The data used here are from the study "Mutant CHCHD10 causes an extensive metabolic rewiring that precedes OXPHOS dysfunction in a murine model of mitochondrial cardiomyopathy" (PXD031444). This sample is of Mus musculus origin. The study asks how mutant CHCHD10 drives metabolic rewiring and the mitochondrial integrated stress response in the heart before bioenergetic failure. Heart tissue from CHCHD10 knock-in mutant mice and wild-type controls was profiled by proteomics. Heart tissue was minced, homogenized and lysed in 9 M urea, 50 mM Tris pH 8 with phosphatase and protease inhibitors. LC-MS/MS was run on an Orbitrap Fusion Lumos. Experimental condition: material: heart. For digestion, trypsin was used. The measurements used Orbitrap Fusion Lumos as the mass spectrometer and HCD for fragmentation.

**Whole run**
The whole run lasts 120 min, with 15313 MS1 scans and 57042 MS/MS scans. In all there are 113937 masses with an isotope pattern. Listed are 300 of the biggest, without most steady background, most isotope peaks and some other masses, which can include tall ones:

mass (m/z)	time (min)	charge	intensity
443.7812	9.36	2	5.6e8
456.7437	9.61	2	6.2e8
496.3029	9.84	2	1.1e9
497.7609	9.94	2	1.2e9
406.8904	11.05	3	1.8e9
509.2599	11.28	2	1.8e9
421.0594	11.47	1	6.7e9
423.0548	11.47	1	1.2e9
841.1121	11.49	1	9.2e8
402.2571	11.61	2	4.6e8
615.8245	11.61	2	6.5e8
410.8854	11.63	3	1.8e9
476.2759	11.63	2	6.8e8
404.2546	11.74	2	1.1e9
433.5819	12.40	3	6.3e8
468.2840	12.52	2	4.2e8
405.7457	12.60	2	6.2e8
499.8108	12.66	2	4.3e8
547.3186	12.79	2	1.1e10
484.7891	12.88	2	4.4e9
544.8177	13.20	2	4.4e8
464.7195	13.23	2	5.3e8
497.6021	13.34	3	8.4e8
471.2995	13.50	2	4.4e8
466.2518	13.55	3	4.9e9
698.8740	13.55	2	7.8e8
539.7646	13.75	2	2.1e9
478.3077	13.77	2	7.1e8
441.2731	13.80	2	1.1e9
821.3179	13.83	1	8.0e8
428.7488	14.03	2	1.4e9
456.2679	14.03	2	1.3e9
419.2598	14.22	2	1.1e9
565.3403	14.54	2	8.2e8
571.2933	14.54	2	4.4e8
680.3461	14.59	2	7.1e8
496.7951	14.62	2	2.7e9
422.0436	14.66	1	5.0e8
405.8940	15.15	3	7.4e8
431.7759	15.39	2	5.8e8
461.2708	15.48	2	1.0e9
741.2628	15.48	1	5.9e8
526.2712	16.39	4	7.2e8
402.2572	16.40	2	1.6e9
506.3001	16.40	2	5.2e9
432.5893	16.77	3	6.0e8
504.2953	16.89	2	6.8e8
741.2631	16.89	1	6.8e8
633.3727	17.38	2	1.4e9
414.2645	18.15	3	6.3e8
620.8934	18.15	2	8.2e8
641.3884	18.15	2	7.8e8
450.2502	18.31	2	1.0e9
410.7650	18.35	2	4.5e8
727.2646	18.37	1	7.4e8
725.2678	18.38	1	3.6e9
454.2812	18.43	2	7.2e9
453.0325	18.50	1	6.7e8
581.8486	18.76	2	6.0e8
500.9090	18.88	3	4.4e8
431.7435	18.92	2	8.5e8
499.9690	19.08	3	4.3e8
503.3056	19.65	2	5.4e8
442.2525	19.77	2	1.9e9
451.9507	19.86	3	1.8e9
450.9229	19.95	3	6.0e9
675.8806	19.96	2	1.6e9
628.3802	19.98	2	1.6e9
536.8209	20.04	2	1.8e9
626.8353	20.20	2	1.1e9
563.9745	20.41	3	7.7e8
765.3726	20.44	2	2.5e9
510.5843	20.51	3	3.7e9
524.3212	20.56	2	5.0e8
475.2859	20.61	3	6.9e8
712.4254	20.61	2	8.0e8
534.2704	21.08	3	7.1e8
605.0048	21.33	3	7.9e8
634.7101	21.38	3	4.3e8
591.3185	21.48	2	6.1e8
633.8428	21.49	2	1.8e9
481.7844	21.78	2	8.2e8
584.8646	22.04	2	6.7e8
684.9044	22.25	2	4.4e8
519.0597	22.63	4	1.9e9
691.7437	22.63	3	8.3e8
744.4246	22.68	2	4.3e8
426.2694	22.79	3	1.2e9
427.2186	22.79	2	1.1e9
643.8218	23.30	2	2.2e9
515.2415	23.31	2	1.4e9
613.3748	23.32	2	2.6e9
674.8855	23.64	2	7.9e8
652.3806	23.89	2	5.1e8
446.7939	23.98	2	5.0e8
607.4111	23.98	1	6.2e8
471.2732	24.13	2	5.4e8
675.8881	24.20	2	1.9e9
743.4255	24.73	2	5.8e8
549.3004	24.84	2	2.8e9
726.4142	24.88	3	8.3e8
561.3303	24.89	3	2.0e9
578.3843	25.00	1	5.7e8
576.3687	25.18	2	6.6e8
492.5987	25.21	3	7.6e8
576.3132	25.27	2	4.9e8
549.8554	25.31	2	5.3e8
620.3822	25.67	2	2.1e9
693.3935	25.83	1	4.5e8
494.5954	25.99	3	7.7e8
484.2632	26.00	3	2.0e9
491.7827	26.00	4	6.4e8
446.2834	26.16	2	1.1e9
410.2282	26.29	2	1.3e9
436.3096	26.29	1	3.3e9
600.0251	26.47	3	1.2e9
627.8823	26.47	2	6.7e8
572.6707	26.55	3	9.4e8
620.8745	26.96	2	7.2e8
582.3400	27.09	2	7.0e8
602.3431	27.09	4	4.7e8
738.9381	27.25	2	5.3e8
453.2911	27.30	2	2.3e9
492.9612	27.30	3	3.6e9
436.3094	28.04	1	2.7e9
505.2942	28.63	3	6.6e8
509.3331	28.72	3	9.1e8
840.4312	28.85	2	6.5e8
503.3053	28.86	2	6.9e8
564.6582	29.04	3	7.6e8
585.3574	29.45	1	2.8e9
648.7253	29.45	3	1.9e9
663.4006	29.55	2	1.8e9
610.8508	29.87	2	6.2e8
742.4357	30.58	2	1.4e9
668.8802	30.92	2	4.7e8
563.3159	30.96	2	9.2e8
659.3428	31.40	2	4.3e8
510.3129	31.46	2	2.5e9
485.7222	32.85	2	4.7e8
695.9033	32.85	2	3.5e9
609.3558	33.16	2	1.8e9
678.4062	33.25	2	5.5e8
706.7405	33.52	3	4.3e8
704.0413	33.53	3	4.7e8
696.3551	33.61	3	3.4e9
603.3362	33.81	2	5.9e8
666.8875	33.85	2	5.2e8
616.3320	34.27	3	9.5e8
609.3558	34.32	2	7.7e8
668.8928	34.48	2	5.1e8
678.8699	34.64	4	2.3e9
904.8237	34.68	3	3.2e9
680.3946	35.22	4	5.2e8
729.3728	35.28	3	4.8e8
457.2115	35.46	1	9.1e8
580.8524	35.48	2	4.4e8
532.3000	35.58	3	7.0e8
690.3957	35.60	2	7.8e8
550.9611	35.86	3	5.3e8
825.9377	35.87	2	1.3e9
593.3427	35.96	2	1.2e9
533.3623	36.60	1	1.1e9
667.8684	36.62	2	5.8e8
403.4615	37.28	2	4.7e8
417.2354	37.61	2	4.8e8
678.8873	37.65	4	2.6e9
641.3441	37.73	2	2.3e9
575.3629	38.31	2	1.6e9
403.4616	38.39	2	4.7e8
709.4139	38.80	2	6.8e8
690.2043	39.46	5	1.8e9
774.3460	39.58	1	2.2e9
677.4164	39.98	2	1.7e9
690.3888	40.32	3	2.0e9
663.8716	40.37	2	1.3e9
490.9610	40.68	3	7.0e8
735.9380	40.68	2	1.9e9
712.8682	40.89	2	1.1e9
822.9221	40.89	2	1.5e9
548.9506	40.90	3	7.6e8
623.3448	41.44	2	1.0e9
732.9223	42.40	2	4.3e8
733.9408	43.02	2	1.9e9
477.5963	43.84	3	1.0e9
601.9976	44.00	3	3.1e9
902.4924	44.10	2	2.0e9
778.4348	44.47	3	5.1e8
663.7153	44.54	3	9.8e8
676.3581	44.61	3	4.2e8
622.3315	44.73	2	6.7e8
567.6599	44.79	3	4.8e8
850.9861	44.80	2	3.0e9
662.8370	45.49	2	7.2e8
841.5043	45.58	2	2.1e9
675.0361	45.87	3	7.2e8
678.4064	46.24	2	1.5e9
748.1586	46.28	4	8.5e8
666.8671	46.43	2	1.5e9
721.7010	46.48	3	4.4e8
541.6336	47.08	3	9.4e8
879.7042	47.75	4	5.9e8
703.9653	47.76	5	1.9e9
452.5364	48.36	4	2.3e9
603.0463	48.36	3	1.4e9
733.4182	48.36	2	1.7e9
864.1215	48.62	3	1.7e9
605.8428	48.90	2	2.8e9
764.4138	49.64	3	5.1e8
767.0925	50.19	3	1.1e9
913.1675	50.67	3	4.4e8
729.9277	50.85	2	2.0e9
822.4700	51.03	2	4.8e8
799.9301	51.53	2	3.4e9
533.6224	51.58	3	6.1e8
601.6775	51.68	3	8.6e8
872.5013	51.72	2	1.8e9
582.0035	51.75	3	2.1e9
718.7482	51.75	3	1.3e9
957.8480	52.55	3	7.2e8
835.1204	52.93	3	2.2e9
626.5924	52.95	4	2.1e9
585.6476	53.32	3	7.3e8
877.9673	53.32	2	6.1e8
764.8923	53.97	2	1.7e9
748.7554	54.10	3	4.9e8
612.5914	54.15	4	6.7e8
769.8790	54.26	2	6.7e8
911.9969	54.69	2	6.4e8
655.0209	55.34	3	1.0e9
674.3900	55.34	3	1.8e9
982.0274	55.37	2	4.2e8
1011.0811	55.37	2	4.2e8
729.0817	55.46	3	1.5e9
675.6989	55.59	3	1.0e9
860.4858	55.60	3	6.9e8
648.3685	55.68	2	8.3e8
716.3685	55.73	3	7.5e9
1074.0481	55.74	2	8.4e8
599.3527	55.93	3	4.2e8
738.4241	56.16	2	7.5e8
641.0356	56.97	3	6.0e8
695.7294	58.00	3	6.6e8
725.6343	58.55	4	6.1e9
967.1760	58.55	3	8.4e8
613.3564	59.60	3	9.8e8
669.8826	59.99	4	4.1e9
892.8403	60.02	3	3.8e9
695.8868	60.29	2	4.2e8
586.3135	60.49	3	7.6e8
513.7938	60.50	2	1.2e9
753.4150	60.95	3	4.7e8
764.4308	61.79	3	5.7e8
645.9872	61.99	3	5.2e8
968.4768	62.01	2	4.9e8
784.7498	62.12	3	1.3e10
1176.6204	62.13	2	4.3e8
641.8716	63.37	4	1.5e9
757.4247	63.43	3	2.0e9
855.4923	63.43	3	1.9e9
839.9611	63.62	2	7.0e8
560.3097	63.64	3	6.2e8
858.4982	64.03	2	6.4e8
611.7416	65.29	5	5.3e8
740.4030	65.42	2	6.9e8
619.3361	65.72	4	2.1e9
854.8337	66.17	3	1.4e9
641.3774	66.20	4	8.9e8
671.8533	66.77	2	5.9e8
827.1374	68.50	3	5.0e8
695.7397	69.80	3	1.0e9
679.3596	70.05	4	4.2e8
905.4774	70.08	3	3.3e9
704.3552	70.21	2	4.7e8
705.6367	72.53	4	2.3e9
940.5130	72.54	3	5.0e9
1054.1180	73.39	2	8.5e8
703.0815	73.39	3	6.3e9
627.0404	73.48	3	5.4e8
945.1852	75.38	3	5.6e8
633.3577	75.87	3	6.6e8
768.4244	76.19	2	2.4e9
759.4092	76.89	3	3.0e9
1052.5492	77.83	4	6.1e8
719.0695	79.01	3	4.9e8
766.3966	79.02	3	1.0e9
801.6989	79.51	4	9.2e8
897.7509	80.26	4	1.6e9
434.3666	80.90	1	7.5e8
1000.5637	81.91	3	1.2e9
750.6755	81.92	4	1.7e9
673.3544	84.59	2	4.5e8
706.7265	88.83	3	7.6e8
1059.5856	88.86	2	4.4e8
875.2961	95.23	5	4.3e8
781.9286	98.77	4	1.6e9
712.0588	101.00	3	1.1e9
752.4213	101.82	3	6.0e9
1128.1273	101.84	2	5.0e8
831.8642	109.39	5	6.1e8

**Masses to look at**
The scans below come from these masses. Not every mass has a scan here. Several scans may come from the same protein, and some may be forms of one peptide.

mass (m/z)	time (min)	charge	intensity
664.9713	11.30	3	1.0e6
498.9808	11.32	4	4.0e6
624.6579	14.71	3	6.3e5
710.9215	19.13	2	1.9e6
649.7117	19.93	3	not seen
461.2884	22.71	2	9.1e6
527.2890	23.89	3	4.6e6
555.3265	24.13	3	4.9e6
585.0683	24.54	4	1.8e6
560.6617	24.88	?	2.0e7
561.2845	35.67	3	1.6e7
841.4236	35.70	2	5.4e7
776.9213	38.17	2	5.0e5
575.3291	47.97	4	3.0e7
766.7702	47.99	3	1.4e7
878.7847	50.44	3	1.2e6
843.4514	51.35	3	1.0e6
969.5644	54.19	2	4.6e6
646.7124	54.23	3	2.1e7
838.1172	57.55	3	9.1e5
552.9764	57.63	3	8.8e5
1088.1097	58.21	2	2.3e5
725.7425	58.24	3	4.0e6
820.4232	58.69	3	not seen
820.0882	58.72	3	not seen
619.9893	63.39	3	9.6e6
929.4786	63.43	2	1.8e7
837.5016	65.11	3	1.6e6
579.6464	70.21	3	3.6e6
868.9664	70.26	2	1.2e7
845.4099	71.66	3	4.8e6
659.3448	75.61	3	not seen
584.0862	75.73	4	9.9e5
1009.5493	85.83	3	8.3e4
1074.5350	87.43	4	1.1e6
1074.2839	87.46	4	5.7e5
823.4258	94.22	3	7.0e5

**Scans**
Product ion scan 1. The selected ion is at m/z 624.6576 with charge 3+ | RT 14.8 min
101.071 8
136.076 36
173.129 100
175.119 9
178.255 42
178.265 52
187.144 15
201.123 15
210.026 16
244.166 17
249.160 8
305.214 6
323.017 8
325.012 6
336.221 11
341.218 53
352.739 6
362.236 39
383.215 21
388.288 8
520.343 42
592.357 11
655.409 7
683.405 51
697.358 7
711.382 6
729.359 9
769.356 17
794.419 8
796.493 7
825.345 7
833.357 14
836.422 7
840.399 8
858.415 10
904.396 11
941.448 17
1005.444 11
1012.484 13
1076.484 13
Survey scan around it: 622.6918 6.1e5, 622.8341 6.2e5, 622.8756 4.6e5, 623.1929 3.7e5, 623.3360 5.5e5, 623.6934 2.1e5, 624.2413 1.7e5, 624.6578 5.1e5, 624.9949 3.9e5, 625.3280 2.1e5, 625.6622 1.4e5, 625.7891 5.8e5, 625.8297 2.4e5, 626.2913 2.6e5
Call: SK(tmtpro)YLATASTM(ox)DHAR (99%)
From: Myelin basic protein (Mbp, P04370)
Peaks accounted for:
136.076 imm(Y)
175.119 y1
305.214 intact tag
383.215 y3
520.343 b2
655.409 a3
683.405 b3
769.356 y7-CH4SO
796.493 b4
833.357 y7
840.399 y8-CH4SO
904.396 y8
941.448 y9-CH4SO
1005.444 y9
1012.484 y10-CH4SO
1076.484 y10

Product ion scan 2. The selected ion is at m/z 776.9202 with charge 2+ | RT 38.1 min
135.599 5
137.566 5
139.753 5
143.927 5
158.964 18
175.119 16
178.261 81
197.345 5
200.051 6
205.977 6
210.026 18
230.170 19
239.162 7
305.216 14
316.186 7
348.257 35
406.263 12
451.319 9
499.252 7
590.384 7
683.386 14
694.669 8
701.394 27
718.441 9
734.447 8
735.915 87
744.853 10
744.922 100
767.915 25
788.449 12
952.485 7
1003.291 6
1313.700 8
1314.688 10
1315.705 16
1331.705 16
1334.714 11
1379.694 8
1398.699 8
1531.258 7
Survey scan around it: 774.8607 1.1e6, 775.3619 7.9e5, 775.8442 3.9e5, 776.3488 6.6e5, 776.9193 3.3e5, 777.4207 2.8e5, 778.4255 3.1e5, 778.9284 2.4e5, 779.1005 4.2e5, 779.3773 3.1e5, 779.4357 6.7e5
Call: no reliable match

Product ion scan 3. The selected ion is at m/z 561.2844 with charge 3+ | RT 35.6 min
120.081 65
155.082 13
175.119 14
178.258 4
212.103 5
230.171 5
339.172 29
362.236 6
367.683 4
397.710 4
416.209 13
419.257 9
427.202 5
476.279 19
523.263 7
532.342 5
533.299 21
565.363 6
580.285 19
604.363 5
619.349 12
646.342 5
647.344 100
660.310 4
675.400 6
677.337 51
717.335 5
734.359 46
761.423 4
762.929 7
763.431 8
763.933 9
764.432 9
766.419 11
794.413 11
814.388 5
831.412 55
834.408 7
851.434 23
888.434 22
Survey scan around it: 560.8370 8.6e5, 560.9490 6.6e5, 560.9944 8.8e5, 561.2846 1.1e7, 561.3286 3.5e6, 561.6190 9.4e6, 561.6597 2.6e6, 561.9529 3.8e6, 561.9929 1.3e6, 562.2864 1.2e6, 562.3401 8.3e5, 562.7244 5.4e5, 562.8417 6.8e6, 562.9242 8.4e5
Call: (tmtpro)-GGGGNFGPGPGSNFR (99%)
From: Heterogeneous nuclear ribonucleoproteins A2/B1 (Hnrnpa2b1, O88569)
Peaks accounted for:
120.081 imm(F)
155.082 int GP
175.119 y1
212.103 int GPG
339.172 y6++
362.236 b1
367.683 y7++
416.209 y8++
419.257 b2
476.279 b3
523.263 y4
533.299 b4
580.285 y5
619.349 a5
647.344 b5
660.310 y6-NH3
677.337 y6
717.335 y7-NH3
734.359 y7
766.419 a6
794.413 b6
814.388 y8-NH3
831.412 y8
834.408 b7-NH3
851.434 b7
888.434 y9

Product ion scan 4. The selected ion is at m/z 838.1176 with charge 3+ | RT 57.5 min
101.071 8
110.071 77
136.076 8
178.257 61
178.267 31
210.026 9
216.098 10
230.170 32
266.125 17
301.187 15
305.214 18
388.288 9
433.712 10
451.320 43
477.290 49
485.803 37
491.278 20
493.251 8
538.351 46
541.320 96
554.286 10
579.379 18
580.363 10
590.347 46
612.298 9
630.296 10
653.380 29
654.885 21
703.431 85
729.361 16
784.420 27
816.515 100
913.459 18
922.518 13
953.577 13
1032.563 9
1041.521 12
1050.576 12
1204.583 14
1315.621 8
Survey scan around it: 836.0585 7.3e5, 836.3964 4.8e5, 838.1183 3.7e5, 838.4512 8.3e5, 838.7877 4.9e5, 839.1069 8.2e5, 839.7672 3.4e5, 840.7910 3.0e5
Call: (tmtpro)-GEVLIHQVQYQEMDSK(tmtpro) (99%)
From: Scavenger receptor cysteine-rich type 1 protein M130 (Cd163, Q2VLH6)
Peaks accounted for:
101.071 imm(Q)
110.071 imm(H)
136.076 imm(Y)
266.125 int HQ
305.214 intact tag
451.320 y1
477.290 b6++
491.278 b2
493.251 int HQVQ
538.351 y2
541.320 b7++
590.347 b3
653.380 y3
654.885 b9++
703.431 b4
784.420 y4
816.515 b5
913.459 y5
953.577 b6
1041.521 y6
1204.583 y7
1315.621 y8-NH3

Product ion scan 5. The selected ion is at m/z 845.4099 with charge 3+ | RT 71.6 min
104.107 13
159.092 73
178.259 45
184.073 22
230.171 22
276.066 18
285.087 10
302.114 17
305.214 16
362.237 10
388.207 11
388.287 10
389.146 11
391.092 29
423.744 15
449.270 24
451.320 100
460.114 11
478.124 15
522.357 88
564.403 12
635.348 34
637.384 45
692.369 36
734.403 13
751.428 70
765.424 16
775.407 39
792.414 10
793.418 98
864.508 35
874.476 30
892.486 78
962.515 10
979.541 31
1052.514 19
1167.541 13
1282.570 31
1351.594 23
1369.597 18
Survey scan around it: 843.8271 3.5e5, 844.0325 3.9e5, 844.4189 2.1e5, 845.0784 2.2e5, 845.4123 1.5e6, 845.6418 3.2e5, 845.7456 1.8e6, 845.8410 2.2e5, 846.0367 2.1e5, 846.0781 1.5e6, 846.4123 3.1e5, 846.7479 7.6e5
Call: (tmtpro)-GSWGTVC(cam)DDSWDLNDAK(tmtpro) (99%)
From: Scavenger receptor cysteine-rich type 1 protein M130 (Cd163, Q2VLH6)
Peaks accounted for:
159.092 imm(W)
276.066 int C(cam)D
302.114 int WD
305.214 intact tag
362.237 b1
389.146 int DSW
391.092 int C(cam)DD
449.270 b2
451.320 y1
478.124 int C(cam)DDS
522.357 y2
635.348 b3
637.384 y3
692.369 b4
734.403 y4-NH3
751.428 y4
765.424 a5
775.407 b5-H2O
793.418 b5
864.508 y5
874.476 b6-H2O
892.486 b6
962.515 y6-NH3
979.541 y6
1052.514 b7
1167.541 b8
1282.570 b9
1351.594 b10-H2O
1369.597 b10

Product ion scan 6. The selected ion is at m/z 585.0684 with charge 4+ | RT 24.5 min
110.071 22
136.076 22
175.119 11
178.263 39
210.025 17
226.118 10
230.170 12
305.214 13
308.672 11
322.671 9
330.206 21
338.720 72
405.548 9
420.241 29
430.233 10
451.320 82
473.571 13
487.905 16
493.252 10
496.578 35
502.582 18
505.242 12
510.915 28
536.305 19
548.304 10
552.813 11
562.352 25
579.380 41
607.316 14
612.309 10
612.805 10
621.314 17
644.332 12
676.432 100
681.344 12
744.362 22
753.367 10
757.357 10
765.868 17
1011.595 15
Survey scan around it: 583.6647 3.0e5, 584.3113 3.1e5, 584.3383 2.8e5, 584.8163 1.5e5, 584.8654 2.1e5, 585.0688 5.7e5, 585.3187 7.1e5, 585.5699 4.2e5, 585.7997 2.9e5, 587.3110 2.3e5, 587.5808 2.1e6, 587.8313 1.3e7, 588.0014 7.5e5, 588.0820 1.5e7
Call: (tmtpro)-DSHTR(cit)TTHYGSLPQK(tmtpro) (75%)
From: Myelin basic protein (Mbp, P04370), if the peptide is right
Peaks accounted for:
110.071 imm(H)
136.076 imm(Y)
226.118 int PQ
305.214 intact tag
322.671 b3++
330.206 y3-NH3++
338.720 y3++
420.241 b1
451.320 y1
487.905 b10+++
493.252 b6-H2O++
562.352 y2-NH3
579.380 y2
612.309 b8-H2O++
612.805 b8-NH3++
621.314 b8++
644.332 b3
676.432 y3
765.868 b11-H2O++

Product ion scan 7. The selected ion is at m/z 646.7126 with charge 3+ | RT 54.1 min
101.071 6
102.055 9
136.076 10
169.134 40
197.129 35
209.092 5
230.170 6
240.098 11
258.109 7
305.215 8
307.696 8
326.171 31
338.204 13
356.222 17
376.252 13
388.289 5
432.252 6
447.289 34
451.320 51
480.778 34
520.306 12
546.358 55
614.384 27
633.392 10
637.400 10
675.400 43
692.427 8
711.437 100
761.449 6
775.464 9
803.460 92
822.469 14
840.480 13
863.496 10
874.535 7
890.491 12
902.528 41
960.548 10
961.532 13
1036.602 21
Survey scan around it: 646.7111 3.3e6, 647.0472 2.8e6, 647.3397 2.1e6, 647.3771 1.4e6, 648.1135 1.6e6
Call: (tmtpro)-AAVEQVPVEPYK(tmtpro) (99%)
From: 2-oxoisovalerate dehydrogenase subunit beta, mitochondrial (Bckdhb, Q6P3A8)
Peaks accounted for:
101.071 imm(Q)
102.055 imm(E)
136.076 imm(Y)
169.134 int VP-CO
197.129 int VP
240.098 int EQ-H2O
258.109 int EQ
305.215 intact tag
307.696 y2++
326.171 int PVE
356.222 y3++
376.252 b1
447.289 b2
451.320 y1
546.358 b3
614.384 y2
675.400 b4
711.437 y3
775.464 a5
803.460 b5
822.469 y4-H2O
840.480 y4
874.535 a6
902.528 b6
1036.602 y6

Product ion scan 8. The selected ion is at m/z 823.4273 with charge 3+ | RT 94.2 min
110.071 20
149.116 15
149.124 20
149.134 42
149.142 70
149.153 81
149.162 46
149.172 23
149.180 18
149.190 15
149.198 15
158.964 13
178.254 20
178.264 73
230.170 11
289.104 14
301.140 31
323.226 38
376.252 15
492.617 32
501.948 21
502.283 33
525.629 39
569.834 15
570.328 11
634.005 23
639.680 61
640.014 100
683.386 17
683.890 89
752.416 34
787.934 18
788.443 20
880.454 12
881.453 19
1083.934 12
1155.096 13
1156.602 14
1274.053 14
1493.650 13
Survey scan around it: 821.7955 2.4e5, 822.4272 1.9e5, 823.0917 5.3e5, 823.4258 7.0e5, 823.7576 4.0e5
Call: no confident match

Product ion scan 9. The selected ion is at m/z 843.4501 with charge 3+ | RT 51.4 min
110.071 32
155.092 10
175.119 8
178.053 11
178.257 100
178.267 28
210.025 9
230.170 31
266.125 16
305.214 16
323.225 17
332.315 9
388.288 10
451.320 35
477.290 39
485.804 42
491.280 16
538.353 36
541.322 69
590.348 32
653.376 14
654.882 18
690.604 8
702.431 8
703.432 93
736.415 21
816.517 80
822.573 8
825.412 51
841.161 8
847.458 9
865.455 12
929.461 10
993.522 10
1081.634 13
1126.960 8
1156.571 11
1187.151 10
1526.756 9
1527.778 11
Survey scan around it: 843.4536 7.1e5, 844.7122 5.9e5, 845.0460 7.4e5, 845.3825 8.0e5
Against scan 4, the neutral mass is about 16.00 Da heavier. The peaks in common include scan 4's b4, b5, b6++, b7++, b9++, y1, y2 and y3. Shifted by that mass: that scan's y5 to 929.461.
Call: (tmtpro)-GEVLIHQVQYQEM(ox)DSK(tmtpro) (99%)
From: Scavenger receptor cysteine-rich type 1 protein M130 (Cd163, Q2VLH6)
Peaks accounted for:
110.071 imm(H)
266.125 int HQ
305.214 intact tag
451.320 y1
477.290 b6++
491.280 b2
538.353 y2
541.322 b7++
590.348 b3
653.376 y3
654.882 b9++
703.432 b4
736.415 b10++
816.517 b5
865.455 y5-CH4SO
929.461 y5
993.522 y6-CH4SO
1081.634 b7

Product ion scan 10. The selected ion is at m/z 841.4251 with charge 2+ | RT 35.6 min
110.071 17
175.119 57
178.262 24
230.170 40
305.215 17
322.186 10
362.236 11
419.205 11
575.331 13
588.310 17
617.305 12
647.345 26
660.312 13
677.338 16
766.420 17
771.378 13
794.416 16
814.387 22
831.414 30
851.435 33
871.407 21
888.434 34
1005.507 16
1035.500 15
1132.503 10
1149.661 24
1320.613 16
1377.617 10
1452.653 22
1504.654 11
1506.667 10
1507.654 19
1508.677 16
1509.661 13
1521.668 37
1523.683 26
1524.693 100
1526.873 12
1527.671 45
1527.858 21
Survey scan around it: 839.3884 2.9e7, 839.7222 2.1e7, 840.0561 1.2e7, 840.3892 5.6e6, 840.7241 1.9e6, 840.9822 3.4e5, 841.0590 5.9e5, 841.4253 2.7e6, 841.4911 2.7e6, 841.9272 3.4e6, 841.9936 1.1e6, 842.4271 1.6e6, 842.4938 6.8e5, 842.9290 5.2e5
Same neutral mass as scan 3, at another charge and at about the same time. Shared peaks include scan 3's b1, b5, b6, b7, y1, y6, y8 and y9.
Call: (tmtpro)-GGGGNFGPGPGSNFR (99%)
From: Heterogeneous nuclear ribonucleoproteins A2/B1 (Hnrnpa2b1, O88569)
Peaks accounted for:
175.119 y1
305.215 intact tag
322.186 y2
362.236 b1
419.205 y3-NH3
647.345 b5
660.312 y6-NH3
677.338 y6
766.420 a6
794.416 b6
814.387 y8-NH3
831.414 y8
851.435 b7
871.407 y9-NH3
888.434 y9
1005.507 b9
1035.500 y10
1320.613 y14

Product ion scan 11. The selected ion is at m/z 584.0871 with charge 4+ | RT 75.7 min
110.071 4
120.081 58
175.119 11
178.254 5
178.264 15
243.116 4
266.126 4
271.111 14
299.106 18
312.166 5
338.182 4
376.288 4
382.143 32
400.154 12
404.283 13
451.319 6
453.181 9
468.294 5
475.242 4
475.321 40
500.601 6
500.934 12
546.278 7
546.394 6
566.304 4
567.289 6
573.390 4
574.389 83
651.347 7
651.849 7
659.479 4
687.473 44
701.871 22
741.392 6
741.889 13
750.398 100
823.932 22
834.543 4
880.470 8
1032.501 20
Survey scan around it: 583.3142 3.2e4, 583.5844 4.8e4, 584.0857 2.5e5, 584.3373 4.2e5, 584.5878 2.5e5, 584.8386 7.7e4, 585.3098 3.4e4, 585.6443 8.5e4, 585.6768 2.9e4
Call: (tmtpro)-VAVLFPTLRPGGFQAHYR (99%)
From: Isoform 2 of Sequestosome-1 (Sqstm1, Q64337-2) (or a close relative)
Peaks accounted for:
110.071 imm(H)
120.081 imm(F)
175.119 y1
338.182 y2
376.288 a1
404.283 b1
468.294 int PTLR
475.242 y3
475.321 b2
500.601 y13+++
546.278 y4
546.394 a3
574.389 b3
651.347 y11++
651.849 y11++ M+1
659.479 a4
687.473 b4
701.871 y12++
741.392 y13-H2O++
741.889 y13-NH3++
750.398 y13++
823.932 y14++
834.543 b5
880.470 y15++
1032.501 y9

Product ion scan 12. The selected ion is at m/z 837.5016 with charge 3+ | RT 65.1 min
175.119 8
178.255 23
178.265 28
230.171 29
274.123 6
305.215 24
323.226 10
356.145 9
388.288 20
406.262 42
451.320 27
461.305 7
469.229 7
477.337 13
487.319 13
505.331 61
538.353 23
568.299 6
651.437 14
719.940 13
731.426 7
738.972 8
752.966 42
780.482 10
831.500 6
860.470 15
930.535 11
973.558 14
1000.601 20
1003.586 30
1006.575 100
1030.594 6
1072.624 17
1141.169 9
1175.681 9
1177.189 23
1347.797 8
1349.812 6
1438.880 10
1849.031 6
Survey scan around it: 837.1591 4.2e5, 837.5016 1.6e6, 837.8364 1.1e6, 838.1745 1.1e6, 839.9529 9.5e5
Call: (tmtpro)-TVPEELVK(tmtpro)PEELSK(tmtpro) (99%)
From: Pre-mRNA-processing factor 19 (Prpf19, Q99KP6)
Peaks accounted for:
305.215 intact tag
356.145 int PEE
406.262 b1
451.320 y1
469.229 int PEEL
477.337 a2
487.319 b2-H2O
505.331 b2
538.353 y2
568.299 int PEELV
651.437 y3
719.940 y7++
731.426 b4
752.966 b8++
780.482 y4
831.500 prec-H2O+++
860.470 b5
930.535 b11++
973.558 b6
1000.601 int PEELVK(tmtpro)
1003.586 y12++
1006.575 y6
1030.594 b13++
1072.624 b7
1438.880 y7

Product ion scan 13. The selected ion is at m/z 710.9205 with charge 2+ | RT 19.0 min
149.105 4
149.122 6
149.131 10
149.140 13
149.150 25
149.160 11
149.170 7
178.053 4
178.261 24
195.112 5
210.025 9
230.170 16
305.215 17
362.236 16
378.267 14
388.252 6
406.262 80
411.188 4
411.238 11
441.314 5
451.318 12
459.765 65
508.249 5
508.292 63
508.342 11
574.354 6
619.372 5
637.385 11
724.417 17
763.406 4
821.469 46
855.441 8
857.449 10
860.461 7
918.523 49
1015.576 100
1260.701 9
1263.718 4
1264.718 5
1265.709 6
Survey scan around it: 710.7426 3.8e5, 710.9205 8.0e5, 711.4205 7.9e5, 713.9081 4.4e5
Call: (tmtpro)-TPPPSQ(deam)GK(tmtpro) (99%)
From: Myelin basic protein (Mbp, P04370)
Peaks accounted for:
195.112 int PP
305.215 intact tag
378.267 a1
406.262 b1
411.188 int PPSQ(deam)
411.238 y5++
451.318 y1
459.765 y6++
508.292 y7++
508.342 y2
619.372 y3-H2O
637.385 y3
724.417 y4
821.469 y5
918.523 y6
1015.576 y7

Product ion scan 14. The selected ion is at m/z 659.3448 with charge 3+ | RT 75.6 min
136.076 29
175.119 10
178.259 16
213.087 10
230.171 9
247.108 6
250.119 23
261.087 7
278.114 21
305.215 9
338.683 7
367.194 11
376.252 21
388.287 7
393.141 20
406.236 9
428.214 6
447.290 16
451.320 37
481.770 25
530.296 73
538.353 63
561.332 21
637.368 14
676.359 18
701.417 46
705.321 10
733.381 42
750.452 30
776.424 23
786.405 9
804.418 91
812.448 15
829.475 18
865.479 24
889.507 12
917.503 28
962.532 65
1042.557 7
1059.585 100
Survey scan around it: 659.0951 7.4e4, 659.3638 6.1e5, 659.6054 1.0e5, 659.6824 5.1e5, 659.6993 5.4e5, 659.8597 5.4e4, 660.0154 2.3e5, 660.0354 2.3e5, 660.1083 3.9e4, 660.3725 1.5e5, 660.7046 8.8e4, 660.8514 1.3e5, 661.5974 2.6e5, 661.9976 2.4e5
Call: NYDIGAALDTIQYSK(tmtpro) (90%)
From: Isoform 2 of Sequestosome-1 (Sqstm1, Q64337-2) (or a close relative)
Peaks accounted for:
136.076 imm(Y)
250.119 a2
261.087 b2-NH3
278.114 b2
305.215 intact tag
393.141 b3
406.236 y4-H2O++
451.320 y1
538.353 y2
701.417 y3
705.321 b7
812.448 y4-NH3
829.475 y4

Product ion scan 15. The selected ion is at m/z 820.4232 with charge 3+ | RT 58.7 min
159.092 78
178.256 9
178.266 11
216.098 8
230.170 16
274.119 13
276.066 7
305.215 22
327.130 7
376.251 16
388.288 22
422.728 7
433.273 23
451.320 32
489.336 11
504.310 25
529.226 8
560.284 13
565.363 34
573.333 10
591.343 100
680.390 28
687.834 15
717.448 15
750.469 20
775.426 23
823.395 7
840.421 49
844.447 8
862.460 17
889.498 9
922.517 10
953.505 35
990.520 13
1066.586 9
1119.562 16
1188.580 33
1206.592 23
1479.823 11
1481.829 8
Call: (tmtpro)-QASPSSQESWIIC(cam)DNK(tmtpro) with an M+1 precursor (99%)
From: Scavenger receptor cysteine-rich type 1 protein M130 (Cd163, Q2VLH6)
Peaks accounted for:
159.092 imm(W)
216.098 int SQ
274.119 int SW
276.066 int C(cam)D
305.215 intact tag
433.273 b1
451.320 y1
504.310 b2
529.226 int PSSQE
565.363 y2
573.333 b3-H2O
591.343 b3
680.390 y3
775.426 b5
823.395 y4-NH3
840.421 y4
844.447 b6-H2O
862.460 b6
953.505 y5
990.520 b7
1066.586 y6
1119.562 b8
1188.580 b9-H2O
1206.592 b9

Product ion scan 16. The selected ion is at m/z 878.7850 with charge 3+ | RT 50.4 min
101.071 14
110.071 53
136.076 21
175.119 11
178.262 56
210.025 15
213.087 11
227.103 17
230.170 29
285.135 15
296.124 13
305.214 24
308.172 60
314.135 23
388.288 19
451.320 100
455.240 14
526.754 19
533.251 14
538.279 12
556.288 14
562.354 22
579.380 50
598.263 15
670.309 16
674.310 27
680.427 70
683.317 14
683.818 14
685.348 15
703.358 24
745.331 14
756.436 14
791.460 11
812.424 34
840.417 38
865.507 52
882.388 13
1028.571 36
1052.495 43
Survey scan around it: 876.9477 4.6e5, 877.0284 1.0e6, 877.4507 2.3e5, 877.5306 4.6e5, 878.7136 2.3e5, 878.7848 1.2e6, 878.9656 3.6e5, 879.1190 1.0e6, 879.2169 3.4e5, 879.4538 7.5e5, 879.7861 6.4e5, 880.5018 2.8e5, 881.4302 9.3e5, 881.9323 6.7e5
Call: VAHFTFHPDPESLQYGQTQK(tmtpro) (99%)
From: 2-oxoisovalerate dehydrogenase subunit beta, mitochondrial (Bckdhb, Q6P3A8)
Peaks accounted for:
101.071 imm(Q)
110.071 imm(H)
136.076 imm(Y)
213.087 int PD
227.103 int PE
285.135 int HF
296.124 int PES-H2O
305.214 intact tag
308.172 b3
314.135 int PES
451.320 y1
455.240 b4
526.754 b9++
533.251 int HFTF
538.279 b5-H2O
556.288 b5
562.354 y2-NH3
579.380 y2
674.310 b12-H2O++
680.427 y3
683.317 b12++
683.818 b12++ M+1
685.348 b6-H2O
703.358 b6
791.460 y4-NH3
812.424 a7
840.417 b7
865.507 y5
1028.571 y6
1052.495 b9

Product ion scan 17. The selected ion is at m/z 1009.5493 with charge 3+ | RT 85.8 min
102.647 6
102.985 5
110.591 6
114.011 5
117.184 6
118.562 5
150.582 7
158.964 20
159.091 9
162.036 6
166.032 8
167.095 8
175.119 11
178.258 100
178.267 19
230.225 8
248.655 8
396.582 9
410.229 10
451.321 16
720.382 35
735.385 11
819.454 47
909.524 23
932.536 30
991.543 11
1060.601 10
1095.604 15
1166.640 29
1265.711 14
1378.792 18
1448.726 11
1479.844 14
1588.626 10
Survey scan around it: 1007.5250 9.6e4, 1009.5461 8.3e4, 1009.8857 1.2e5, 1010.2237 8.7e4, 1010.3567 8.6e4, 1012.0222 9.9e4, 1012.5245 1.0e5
Call: (tmtpro)-SQAEVIQEGSDVTLVAWGTQVHVIR (99%)
From: 2-oxoisovalerate dehydrogenase subunit beta, mitochondrial (Bckdhb, Q6P3A8)
Peaks accounted for:
159.091 imm(W)
175.119 y1
720.382 b4
819.454 b5
909.524 y8
932.536 b6
1060.601 b7
1095.604 y9
1166.640 y10
1265.711 y11
1378.792 y12
1448.726 b11
1479.844 y13

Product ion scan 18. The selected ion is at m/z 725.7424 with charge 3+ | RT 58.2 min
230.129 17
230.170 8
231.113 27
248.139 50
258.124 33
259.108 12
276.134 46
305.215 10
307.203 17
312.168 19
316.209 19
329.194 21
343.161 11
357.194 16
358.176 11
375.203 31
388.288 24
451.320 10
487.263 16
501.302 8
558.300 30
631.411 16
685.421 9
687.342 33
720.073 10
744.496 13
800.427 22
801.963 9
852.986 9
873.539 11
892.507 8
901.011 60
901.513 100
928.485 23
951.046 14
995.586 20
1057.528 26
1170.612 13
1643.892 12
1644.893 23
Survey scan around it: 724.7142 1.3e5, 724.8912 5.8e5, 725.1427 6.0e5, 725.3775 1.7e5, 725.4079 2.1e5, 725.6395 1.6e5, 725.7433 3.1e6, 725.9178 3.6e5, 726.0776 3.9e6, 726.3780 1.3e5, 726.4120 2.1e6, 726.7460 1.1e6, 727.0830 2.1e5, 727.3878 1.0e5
Call: QFVPTK(tmtpro)IEQIEAGTPGR (99%)
From: Thioredoxin reductase 1, cytoplasmic (Txnrd1, Q9JMH6)
Peaks accounted for:
248.139 a2
258.124 b2-H2O
259.108 b2-NH3
276.134 b2
305.215 intact tag
312.168 y3-NH3
329.194 y3
357.194 b3-H2O
358.176 b3-NH3
375.203 b3
487.263 y5
558.300 y6
631.411 int PTK(tmtpro)
687.342 y7
720.073 prec-NH3+++
744.496 int PTK(tmtpro)I
800.427 y8
801.963 y12++
873.539 int PTK(tmtpro)IE
901.011 y14++
901.513 y14++ M+1
928.485 y9
1057.528 y10
1170.612 y11

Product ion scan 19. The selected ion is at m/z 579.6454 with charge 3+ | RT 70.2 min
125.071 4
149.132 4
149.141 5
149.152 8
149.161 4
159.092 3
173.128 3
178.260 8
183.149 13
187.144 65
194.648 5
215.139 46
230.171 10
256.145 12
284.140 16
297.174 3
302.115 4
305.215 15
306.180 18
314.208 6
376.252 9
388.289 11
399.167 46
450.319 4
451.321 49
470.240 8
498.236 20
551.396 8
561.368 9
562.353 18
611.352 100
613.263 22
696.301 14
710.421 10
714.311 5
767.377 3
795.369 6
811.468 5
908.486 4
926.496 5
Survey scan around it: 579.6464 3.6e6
Call: TIVPWDVDTVC(cam)K(tmtpro) (99%)
From: 2-oxoisovalerate dehydrogenase subunit beta, mitochondrial (Bckdhb, Q6P3A8)
Peaks accounted for:
159.092 imm(W)
187.144 a2
215.139 b2
256.145 int PW-CO
284.140 int PW
302.115 int WD
305.215 intact tag
306.180 y2++
314.208 b3
399.167 int PWD
451.321 y1
498.236 int VPWD
611.352 y2
613.263 int PWDVD
710.421 y3
714.311 int PWDVDT
811.468 y4
908.486 y5-H2O
926.496 y5

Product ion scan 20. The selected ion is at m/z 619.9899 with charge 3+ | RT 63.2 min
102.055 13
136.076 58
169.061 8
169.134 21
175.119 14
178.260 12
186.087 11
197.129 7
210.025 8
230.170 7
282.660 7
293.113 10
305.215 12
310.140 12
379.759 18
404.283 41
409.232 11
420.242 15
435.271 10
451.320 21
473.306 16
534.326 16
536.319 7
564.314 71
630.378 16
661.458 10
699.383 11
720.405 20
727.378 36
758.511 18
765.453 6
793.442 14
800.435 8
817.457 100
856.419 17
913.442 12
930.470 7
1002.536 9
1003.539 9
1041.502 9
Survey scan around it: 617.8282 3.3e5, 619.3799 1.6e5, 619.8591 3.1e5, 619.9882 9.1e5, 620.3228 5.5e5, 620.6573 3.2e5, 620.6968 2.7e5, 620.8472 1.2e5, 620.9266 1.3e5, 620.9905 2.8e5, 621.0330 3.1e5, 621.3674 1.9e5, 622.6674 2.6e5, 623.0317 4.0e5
Call: (tmtpro)-VC(cam)YEGQPVGEFIR (98%)
From: Glycerol-3-phosphate dehydrogenase [NAD(+)], cytoplasmic (Gpd1, P13707)
Peaks accounted for:
102.055 imm(E)
136.076 imm(Y)
169.134 int PV-CO
175.119 y1
186.087 int GQ
197.129 int PV
282.660 y4++
293.113 int YE
305.215 intact tag
404.283 b1
409.232 y7++
435.271 y3
536.319 a2
564.314 b2
699.383 a3
720.405 y6
727.378 b3
800.435 y7-NH3
817.457 y7
856.419 b4
913.442 b5
1002.536 y9
1003.539 y9 M+1
1041.502 b6
Apparently also in the isolation window: (tmtpro)-DPIYPPDPPIK(tmtpro) (3+), giving y1 451.320, b3 630.378, y3 661.458, y4 758.511, b4 793.442

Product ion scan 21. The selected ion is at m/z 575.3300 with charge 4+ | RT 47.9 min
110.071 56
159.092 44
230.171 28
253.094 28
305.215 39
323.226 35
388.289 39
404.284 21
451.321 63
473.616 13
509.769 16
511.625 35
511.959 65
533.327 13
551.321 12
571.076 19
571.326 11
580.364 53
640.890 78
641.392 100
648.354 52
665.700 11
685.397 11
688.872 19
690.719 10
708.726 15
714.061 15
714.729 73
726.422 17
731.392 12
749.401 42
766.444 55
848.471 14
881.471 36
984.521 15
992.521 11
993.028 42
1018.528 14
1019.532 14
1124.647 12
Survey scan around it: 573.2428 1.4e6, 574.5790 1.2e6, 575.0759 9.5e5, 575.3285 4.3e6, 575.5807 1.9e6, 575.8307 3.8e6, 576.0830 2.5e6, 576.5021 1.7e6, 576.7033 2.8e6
Call: (tmtpro)-VEDTVK(tmtpro)HDWEK(tmtpro) (99%)
From: Thioredoxin reductase 1, cytoplasmic (Txnrd1, Q9JMH6)
Peaks accounted for:
110.071 imm(H)
159.092 imm(W)
253.094 int HD
305.215 intact tag
404.284 b1
451.321 y1
509.769 y5++
511.625 b8+++
511.959 b8+++ M+1
533.327 b2
571.076 prec-NH3++++
571.326 prec-NH3++++ M+1
580.364 y2
640.890 b6++
641.392 b6++ M+1
648.354 b3
685.397 int K(tmtpro)HD
731.392 b4-H2O
749.401 b4
766.444 y3
848.471 b5
881.471 y4
1018.528 y5
1019.532 y5 M+1

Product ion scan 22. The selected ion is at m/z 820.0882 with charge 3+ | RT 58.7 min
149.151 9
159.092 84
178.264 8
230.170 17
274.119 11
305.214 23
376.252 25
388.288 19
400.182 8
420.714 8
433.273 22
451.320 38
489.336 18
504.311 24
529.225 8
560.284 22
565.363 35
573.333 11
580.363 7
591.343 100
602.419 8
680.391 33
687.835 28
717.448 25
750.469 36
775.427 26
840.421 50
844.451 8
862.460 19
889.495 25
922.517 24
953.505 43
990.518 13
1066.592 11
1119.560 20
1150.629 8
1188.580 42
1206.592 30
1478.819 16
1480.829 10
Call: (tmtpro)-QASPSSQESWIIC(cam)DNK(tmtpro) (99%)
From: Scavenger receptor cysteine-rich type 1 protein M130 (Cd163, Q2VLH6)
Peaks accounted for:
159.092 imm(W)
274.119 int SW
305.214 intact tag
400.182 int PSSQ
420.714 y4++
433.273 b1
451.320 y1
504.311 b2
529.225 int PSSQE
565.363 y2
573.333 b3-H2O
591.343 b3
680.391 y3
775.427 b5
840.421 y4
844.451 b6-H2O
862.460 b6
953.505 y5
990.518 b7
1066.592 y6
1119.560 b8
1188.580 b9-H2O
1206.592 b9

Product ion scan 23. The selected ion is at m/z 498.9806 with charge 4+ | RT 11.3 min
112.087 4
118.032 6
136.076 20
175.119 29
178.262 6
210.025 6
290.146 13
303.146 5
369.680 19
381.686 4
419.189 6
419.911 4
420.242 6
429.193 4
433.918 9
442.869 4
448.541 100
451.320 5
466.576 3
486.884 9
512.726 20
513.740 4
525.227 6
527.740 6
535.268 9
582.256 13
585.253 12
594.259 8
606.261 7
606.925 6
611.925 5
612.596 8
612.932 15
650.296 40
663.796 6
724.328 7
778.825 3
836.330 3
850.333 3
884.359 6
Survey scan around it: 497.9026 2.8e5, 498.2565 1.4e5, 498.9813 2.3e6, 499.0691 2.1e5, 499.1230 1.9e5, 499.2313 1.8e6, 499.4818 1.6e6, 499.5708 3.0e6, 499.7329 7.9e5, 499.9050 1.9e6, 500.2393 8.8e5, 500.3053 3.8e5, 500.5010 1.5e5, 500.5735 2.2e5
Call: (tmtpro)-DDDYRGGGDRYEDR (99%)
From: Eukaryotic translation initiation factor 4B (Eif4b, Q8BGD9)
Peaks accounted for:
112.087 imm(R-NH3)
136.076 imm(Y)
175.119 y1
290.146 y2
369.680 y5++
419.189 y3
420.242 b1
448.541 y11+++
486.884 y12+++
512.726 y9++
513.740 b6++
525.227 y13+++
535.268 b2
582.256 y4
650.296 b3
663.796 y11-NH3++
778.825 y13-NH3++

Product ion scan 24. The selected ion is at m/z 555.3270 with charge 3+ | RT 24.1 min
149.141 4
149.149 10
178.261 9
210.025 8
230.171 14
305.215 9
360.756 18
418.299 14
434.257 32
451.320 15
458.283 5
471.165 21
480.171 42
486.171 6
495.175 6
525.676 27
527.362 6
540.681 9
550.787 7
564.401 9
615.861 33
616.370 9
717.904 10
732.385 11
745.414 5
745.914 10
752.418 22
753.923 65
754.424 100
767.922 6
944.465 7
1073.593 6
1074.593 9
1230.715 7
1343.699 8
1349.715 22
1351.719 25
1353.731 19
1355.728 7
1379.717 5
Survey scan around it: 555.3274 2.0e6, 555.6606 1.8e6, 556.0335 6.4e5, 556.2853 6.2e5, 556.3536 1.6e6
Call: (tmtpro)-EPSNPDRLK(tmtpro) (99%)
From: Eukaryotic translation initiation factor 4B (Eif4b, Q8BGD9)
Peaks accounted for:
305.215 intact tag
360.756 y3++
434.257 b1
451.320 y1
458.283 y5-NH3++
550.787 b7++
564.401 y2
615.861 y8++
732.385 b4
944.465 b6
1230.715 y8

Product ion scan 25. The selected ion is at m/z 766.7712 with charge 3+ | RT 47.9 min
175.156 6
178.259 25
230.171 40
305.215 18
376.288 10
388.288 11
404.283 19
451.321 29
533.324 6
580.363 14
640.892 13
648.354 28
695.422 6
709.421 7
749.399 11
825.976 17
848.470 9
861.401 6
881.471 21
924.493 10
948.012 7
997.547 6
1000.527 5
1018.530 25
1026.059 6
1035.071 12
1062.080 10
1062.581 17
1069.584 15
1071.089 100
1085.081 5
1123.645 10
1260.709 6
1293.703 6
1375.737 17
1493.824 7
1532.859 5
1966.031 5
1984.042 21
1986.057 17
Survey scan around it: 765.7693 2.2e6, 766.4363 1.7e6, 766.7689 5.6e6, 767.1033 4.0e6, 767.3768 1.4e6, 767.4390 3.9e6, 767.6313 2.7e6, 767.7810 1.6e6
Same neutral mass as scan 21, in a different charge state and at about the same time. Recurring here: scan 21's b3, b4, b5, b6++, y1, y2, y4 and y5.
Call: (tmtpro)-VEDTVK(tmtpro)HDWEK(tmtpro) (99%)
From: Thioredoxin reductase 1, cytoplasmic (Txnrd1, Q9JMH6)
Peaks accounted for:
305.215 intact tag
376.288 a1
404.283 b1
451.321 y1
533.324 b2
580.363 y2
640.892 b6++
648.354 b3
709.421 b7++
749.399 b4
825.976 y8++
848.470 b5
881.471 y4
924.493 b10++
948.012 y10++
1000.527 y5-H2O
1018.530 y5
1532.859 b8

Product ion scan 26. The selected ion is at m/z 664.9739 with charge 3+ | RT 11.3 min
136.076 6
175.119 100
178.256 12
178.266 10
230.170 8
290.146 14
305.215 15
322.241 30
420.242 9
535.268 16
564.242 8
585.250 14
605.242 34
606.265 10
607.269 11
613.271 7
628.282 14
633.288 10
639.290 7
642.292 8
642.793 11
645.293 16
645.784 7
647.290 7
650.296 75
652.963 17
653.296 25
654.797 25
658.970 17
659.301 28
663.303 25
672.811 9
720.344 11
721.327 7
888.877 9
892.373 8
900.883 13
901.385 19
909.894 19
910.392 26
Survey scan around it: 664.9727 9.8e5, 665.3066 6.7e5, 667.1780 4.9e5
Same neutral mass as scan 23, in a different charge state and at about the same time. The peaks in common include scan 23's b1, b2, b3, y1 and y2.
Call: (tmtpro)-DDDYRGGGDRYEDR (99%)
From: Eukaryotic translation initiation factor 4B (Eif4b, Q8BGD9)
Peaks accounted for:
136.076 imm(Y)
175.119 y1
290.146 y2
305.215 intact tag
420.242 b1
535.268 b2
564.242 y4-H2O
628.282 b9++
650.296 b3
658.970 prec-H2O+++
659.301 prec-NH3+++
663.303 y11-H2O++
720.344 y5-H2O
721.327 y5-NH3
900.883 b13-H2O++
901.385 b13-NH3++
909.894 b13++
910.392 b13++ M+1

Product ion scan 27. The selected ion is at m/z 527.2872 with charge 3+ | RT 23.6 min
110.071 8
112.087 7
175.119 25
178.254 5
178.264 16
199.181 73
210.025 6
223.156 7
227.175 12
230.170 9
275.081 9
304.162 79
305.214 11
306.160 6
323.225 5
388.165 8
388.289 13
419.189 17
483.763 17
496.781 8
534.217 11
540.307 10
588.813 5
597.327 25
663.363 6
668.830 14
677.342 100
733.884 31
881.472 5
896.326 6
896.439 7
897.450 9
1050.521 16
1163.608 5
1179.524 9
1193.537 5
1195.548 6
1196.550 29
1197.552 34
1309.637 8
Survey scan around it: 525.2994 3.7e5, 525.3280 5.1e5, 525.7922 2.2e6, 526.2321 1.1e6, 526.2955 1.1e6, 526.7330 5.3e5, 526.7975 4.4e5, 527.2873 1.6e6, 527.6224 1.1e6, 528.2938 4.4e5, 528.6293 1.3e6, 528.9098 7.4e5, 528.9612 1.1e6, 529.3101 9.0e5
Call: IIC(cam)NLK(tmtpro)DDER (99%)
From: Thioredoxin reductase 1, cytoplasmic (Txnrd1, Q9JMH6)
Peaks accounted for:
112.087 imm(R-NH3)
175.119 y1
199.181 a2
227.175 b2
275.081 int C(cam)N
304.162 y2
305.214 intact tag
388.165 int IC(cam)N
419.189 y3
483.763 y5++
534.217 y4
540.307 y6++
588.813 y7-NH3++
597.327 y7++
663.363 int K(tmtpro)DD
668.830 y8-NH3++
677.342 y8++
733.884 y9++

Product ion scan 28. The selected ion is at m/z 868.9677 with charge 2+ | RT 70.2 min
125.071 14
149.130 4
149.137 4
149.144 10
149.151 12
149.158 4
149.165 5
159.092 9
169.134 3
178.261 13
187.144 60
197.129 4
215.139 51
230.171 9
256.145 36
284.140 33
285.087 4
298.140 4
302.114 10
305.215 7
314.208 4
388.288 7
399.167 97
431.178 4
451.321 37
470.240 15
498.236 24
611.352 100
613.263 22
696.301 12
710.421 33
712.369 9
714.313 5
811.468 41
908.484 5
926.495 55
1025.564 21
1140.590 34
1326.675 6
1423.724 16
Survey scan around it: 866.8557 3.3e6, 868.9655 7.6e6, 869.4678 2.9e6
Same neutral mass as scan 19, in a different charge state and at about the same time. Recurring here: scan 19's b2, b3, y1, y2, y3, y4 and y5.
Call: TIVPWDVDTVC(cam)K(tmtpro) (99%)
From: 2-oxoisovalerate dehydrogenase subunit beta, mitochondrial (Bckdhb, Q6P3A8)
Peaks accounted for:
159.092 imm(W)
187.144 a2
197.129 b2-H2O
215.139 b2
256.145 int PW-CO
284.140 int PW
302.114 int WD
305.215 intact tag
314.208 b3
399.167 int PWD
431.178 int DVDT
451.321 y1
498.236 int VPWD
611.352 y2
613.263 int PWDVD
710.421 y3
712.369 b6
714.313 int PWDVDT
811.468 y4
908.484 y5-H2O
926.495 y5
1025.564 y6
1140.590 y7
1326.675 y8
1423.724 y9

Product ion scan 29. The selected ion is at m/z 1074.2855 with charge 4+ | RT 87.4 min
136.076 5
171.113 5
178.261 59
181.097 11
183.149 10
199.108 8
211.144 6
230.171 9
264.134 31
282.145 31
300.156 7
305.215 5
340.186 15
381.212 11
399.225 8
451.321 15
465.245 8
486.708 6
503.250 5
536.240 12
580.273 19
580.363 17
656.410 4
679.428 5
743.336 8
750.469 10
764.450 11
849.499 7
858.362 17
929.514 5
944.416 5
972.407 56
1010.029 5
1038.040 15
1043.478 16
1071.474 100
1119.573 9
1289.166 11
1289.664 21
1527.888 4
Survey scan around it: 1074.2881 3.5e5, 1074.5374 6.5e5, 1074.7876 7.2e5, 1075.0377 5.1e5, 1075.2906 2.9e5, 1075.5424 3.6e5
Call: (tmtpro)-C(cam)DYDNVPTTVFTPLEYGC(cam)C(cam)GLSEEK(tmtpro)AVEK(tmtpro) (99%)
From: Thioredoxin reductase 1, cytoplasmic (Txnrd1, Q9JMH6)
Peaks accounted for:
136.076 imm(Y)
171.113 int GL
181.097 int PT-H2O
183.149 int PL-CO
199.108 int PT
211.144 int PL
282.145 int PTT-H2O
300.156 int PTT
305.215 intact tag
340.186 int PLE
399.225 int VPTT
451.321 y1
465.245 b1
503.250 int PLEY
580.273 b2
580.363 y2
656.410 y6++
679.428 y3
743.336 b3
750.469 y4
764.450 y8++
849.499 y10++
858.362 b4
929.514 y11++
944.416 a5
972.407 b5
1038.040 y13++
1043.478 a6
1071.474 b6
1119.573 y14++
1289.166 y17++
1289.664 y17++ M+1
1527.888 y8

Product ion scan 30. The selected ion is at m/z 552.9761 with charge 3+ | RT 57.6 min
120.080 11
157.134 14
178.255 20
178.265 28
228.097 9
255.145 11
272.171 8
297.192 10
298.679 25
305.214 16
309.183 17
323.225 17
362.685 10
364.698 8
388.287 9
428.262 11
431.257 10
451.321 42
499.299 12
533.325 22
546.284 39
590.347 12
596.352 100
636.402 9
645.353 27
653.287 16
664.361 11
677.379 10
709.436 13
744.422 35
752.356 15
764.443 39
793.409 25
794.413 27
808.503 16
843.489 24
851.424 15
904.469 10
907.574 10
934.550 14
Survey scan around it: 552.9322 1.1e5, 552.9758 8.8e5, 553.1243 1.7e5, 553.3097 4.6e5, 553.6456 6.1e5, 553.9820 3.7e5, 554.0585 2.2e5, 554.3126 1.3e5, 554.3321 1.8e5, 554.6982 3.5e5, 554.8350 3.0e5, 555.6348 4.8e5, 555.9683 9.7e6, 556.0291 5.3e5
Call: (tmtpro)-LDMEIDGQK(tmtpro) (75%)
From: SWI/SNF-related matrix-associated actin-dependent regulator of chromatin subfamily B member 1 (Smarcb1, Q9Z0H3), if the peptide is right
Peaks accounted for:
305.214 intact tag
451.321 y1
533.325 b2
636.402 y3
664.361 b3
793.409 b4

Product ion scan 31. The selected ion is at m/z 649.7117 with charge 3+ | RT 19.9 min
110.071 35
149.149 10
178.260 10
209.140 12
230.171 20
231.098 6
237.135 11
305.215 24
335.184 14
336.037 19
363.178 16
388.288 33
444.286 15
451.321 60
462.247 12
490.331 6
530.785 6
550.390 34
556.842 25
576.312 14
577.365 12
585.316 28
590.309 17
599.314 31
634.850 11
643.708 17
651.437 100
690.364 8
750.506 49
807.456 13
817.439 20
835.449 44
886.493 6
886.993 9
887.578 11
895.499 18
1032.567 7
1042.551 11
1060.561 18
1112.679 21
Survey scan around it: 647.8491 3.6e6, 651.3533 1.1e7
Call: EESGK(tmtpro)PGAHVTVK(tmtpro) (99%)
From: Heterogeneous nuclear ribonucleoproteins A2/B1 (Hnrnpa2b1, O88569)
Peaks accounted for:
110.071 imm(H)
209.140 int HV-CO
231.098 a2
237.135 int HV
305.215 intact tag
363.178 int PGAH
444.286 y5++
451.321 y1
462.247 int PGAHV
490.331 int GK(tmtpro)
530.785 b8++
550.390 y2
556.842 y8++
577.365 int SGK(tmtpro)
590.309 b9-H2O++
599.314 b9++
643.708 prec-H2O+++
651.437 y3
690.364 b11-H2O++
750.506 y4
807.456 a5
817.439 b5-H2O
835.449 b5
1032.567 a8
1042.551 b8-H2O
1060.561 b8
1112.679 y8

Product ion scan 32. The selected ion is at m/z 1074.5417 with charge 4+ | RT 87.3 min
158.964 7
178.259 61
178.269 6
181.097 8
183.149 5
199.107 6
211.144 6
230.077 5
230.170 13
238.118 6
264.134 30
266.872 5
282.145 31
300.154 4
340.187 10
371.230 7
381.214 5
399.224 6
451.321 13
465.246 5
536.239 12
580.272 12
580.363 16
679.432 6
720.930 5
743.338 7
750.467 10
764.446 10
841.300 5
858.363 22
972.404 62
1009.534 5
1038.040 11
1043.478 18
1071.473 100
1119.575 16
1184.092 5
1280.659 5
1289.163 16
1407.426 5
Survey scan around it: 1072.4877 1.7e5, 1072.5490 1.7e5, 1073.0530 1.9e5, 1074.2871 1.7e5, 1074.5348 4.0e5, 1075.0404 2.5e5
Call: (tmtpro)-C(cam)DYDNVPTTVFTPLEYGC(cam)C(cam)GLSEEK(tmtpro)AVEK(tmtpro) with an M+1 precursor (99%)
From: Thioredoxin reductase 1, cytoplasmic (Txnrd1, Q9JMH6)
Peaks accounted for:
181.097 int PT-H2O
183.149 int PL-CO
199.107 int PT
211.144 int PL
230.077 int DN
282.145 int PTT-H2O
300.154 int PTT
340.187 int PLE
399.224 int VPTT
451.321 y1
465.246 b1
580.272 b2
580.363 y2
679.432 y3
720.930 y7++
743.338 b3
750.467 y4
764.446 y8++
858.363 b4
972.404 b5
1009.534 y12++
1038.040 y13++
1043.478 a6
1071.473 b6
1119.575 y14++
1184.092 y15++
1280.659 y17-NH3++
1289.163 y17++

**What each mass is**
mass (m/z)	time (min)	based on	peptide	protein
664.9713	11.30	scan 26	(tmtpro)-DDDYRGGGDRYEDR	Eif4b
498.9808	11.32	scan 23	(tmtpro)-DDDYRGGGDRYEDR	Eif4b
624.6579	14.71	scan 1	SK(tmtpro)YLATASTM(ox)DHAR	Mbp
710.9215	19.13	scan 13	(tmtpro)-TPPPSQ(deam)GK(tmtpro)	Mbp
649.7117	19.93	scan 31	EESGK(tmtpro)PGAHVTVK(tmtpro)	Hnrnpa2b1
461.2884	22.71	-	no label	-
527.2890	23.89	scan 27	IIC(cam)NLK(tmtpro)DDER	Txnrd1
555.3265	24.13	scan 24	(tmtpro)-EPSNPDRLK(tmtpro)	Eif4b
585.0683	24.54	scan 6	(tmtpro)-DSHTR(cit)TTHYGSLPQK(tmtpro) (uncertain)	Mbp, if the peptide is right
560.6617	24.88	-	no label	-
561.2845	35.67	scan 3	(tmtpro)-GGGGNFGPGPGSNFR	Hnrnpa2b1
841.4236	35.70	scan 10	(tmtpro)-GGGGNFGPGPGSNFR	Hnrnpa2b1
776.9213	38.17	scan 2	no label	-
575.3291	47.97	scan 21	(tmtpro)-VEDTVK(tmtpro)HDWEK(tmtpro)	Txnrd1
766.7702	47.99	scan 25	(tmtpro)-VEDTVK(tmtpro)HDWEK(tmtpro)	Txnrd1
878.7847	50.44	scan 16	VAHFTFHPDPESLQYGQTQK(tmtpro)	Bckdhb
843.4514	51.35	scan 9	(tmtpro)-GEVLIHQVQYQEM(ox)DSK(tmtpro)	Cd163
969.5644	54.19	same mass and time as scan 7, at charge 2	(tmtpro)-AAVEQVPVEPYK(tmtpro)	Bckdhb
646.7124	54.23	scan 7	(tmtpro)-AAVEQVPVEPYK(tmtpro)	Bckdhb
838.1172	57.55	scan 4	(tmtpro)-GEVLIHQVQYQEMDSK(tmtpro)	Cd163
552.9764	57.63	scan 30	(tmtpro)-LDMEIDGQK(tmtpro) (uncertain)	Smarcb1, if the peptide is right
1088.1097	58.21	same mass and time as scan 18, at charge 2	QFVPTK(tmtpro)IEQIEAGTPGR	Txnrd1
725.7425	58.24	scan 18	QFVPTK(tmtpro)IEQIEAGTPGR	Txnrd1
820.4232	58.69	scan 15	(tmtpro)-QASPSSQESWIIC(cam)DNK(tmtpro) with an M+1 precursor	Cd163
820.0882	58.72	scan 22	(tmtpro)-QASPSSQESWIIC(cam)DNK(tmtpro)	Cd163
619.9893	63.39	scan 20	(tmtpro)-VC(cam)YEGQPVGEFIR	Gpd1
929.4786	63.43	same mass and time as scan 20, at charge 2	(tmtpro)-VC(cam)YEGQPVGEFIR	Gpd1
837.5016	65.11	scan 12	(tmtpro)-TVPEELVK(tmtpro)PEELSK(tmtpro)	Prpf19
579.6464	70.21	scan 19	TIVPWDVDTVC(cam)K(tmtpro)	Bckdhb
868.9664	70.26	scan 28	TIVPWDVDTVC(cam)K(tmtpro)	Bckdhb
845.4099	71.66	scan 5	(tmtpro)-GSWGTVC(cam)DDSWDLNDAK(tmtpro)	Cd163
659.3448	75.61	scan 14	NYDIGAALDTIQYSK(tmtpro)	Sqstm1 (or a close relative)
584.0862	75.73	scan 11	(tmtpro)-VAVLFPTLRPGGFQAHYR	Sqstm1 (or a close relative)
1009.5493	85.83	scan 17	(tmtpro)-SQAEVIQEGSDVTLVAWGTQVHVIR	Bckdhb
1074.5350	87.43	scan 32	(tmtpro)-C(cam)DYDNVPTTVFTPLEYGC(cam)C(cam)GLSEEK(tmtpro)AVEK(tmtpro) with an M+1 precursor	Txnrd1
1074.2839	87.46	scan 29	(tmtpro)-C(cam)DYDNVPTTVFTPLEYGC(cam)C(cam)GLSEEK(tmtpro)AVEK(tmtpro)	Txnrd1
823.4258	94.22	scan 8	no label	-

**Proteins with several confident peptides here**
- Scans 1 and 13: 2 peptides of Myelin basic protein (Mbp, P04370). These scans cover residues 144-157 and 229-236 of its 250 residues. Scan 6 may belong here too.
- Scans 3, 10 and 31: 2 peptides of Heterogeneous nuclear ribonucleoproteins A2/B1 (Hnrnpa2b1, O88569). These scans cover residues 100-112 and 214-228 of its 353 residues.
- Scans 4, 5, 9, 15 and 22: 3 peptides of Scavenger receptor cysteine-rich type 1 protein M130 (Cd163, Q2VLH6). These scans cover residues 914-929, 949-965 and 1082-1097 of its 1121 residues.
- Scans 7, 16, 17, 19 and 28: 4 peptides of 2-oxoisovalerate dehydrogenase subunit beta, mitochondrial (Bckdhb, Q6P3A8). These scans cover residues 49-68, 244-255, 259-283 and 304-315 of its 390 residues.
- Scans 11 and 14: 2 peptides of Isoform 2 of Sequestosome-1 (Sqstm1, Q64337-2). These scans cover residues 51-68 and 385-399 of its 404 residues. Each could also come from a close relative.
- Scans 18, 21, 25, 27, 29 and 32: 4 peptides of Thioredoxin reductase 1, cytoplasmic (Txnrd1, Q9JMH6). These scans cover residues 204-214, 364-380, 479-507 and 539-548 of its 613 residues.
- Scans 23, 24 and 26: 2 peptides of Eukaryotic translation initiation factor 4B (Eif4b, Q8BGD9). These scans cover residues 129-137 and 288-301 of its 611 residues.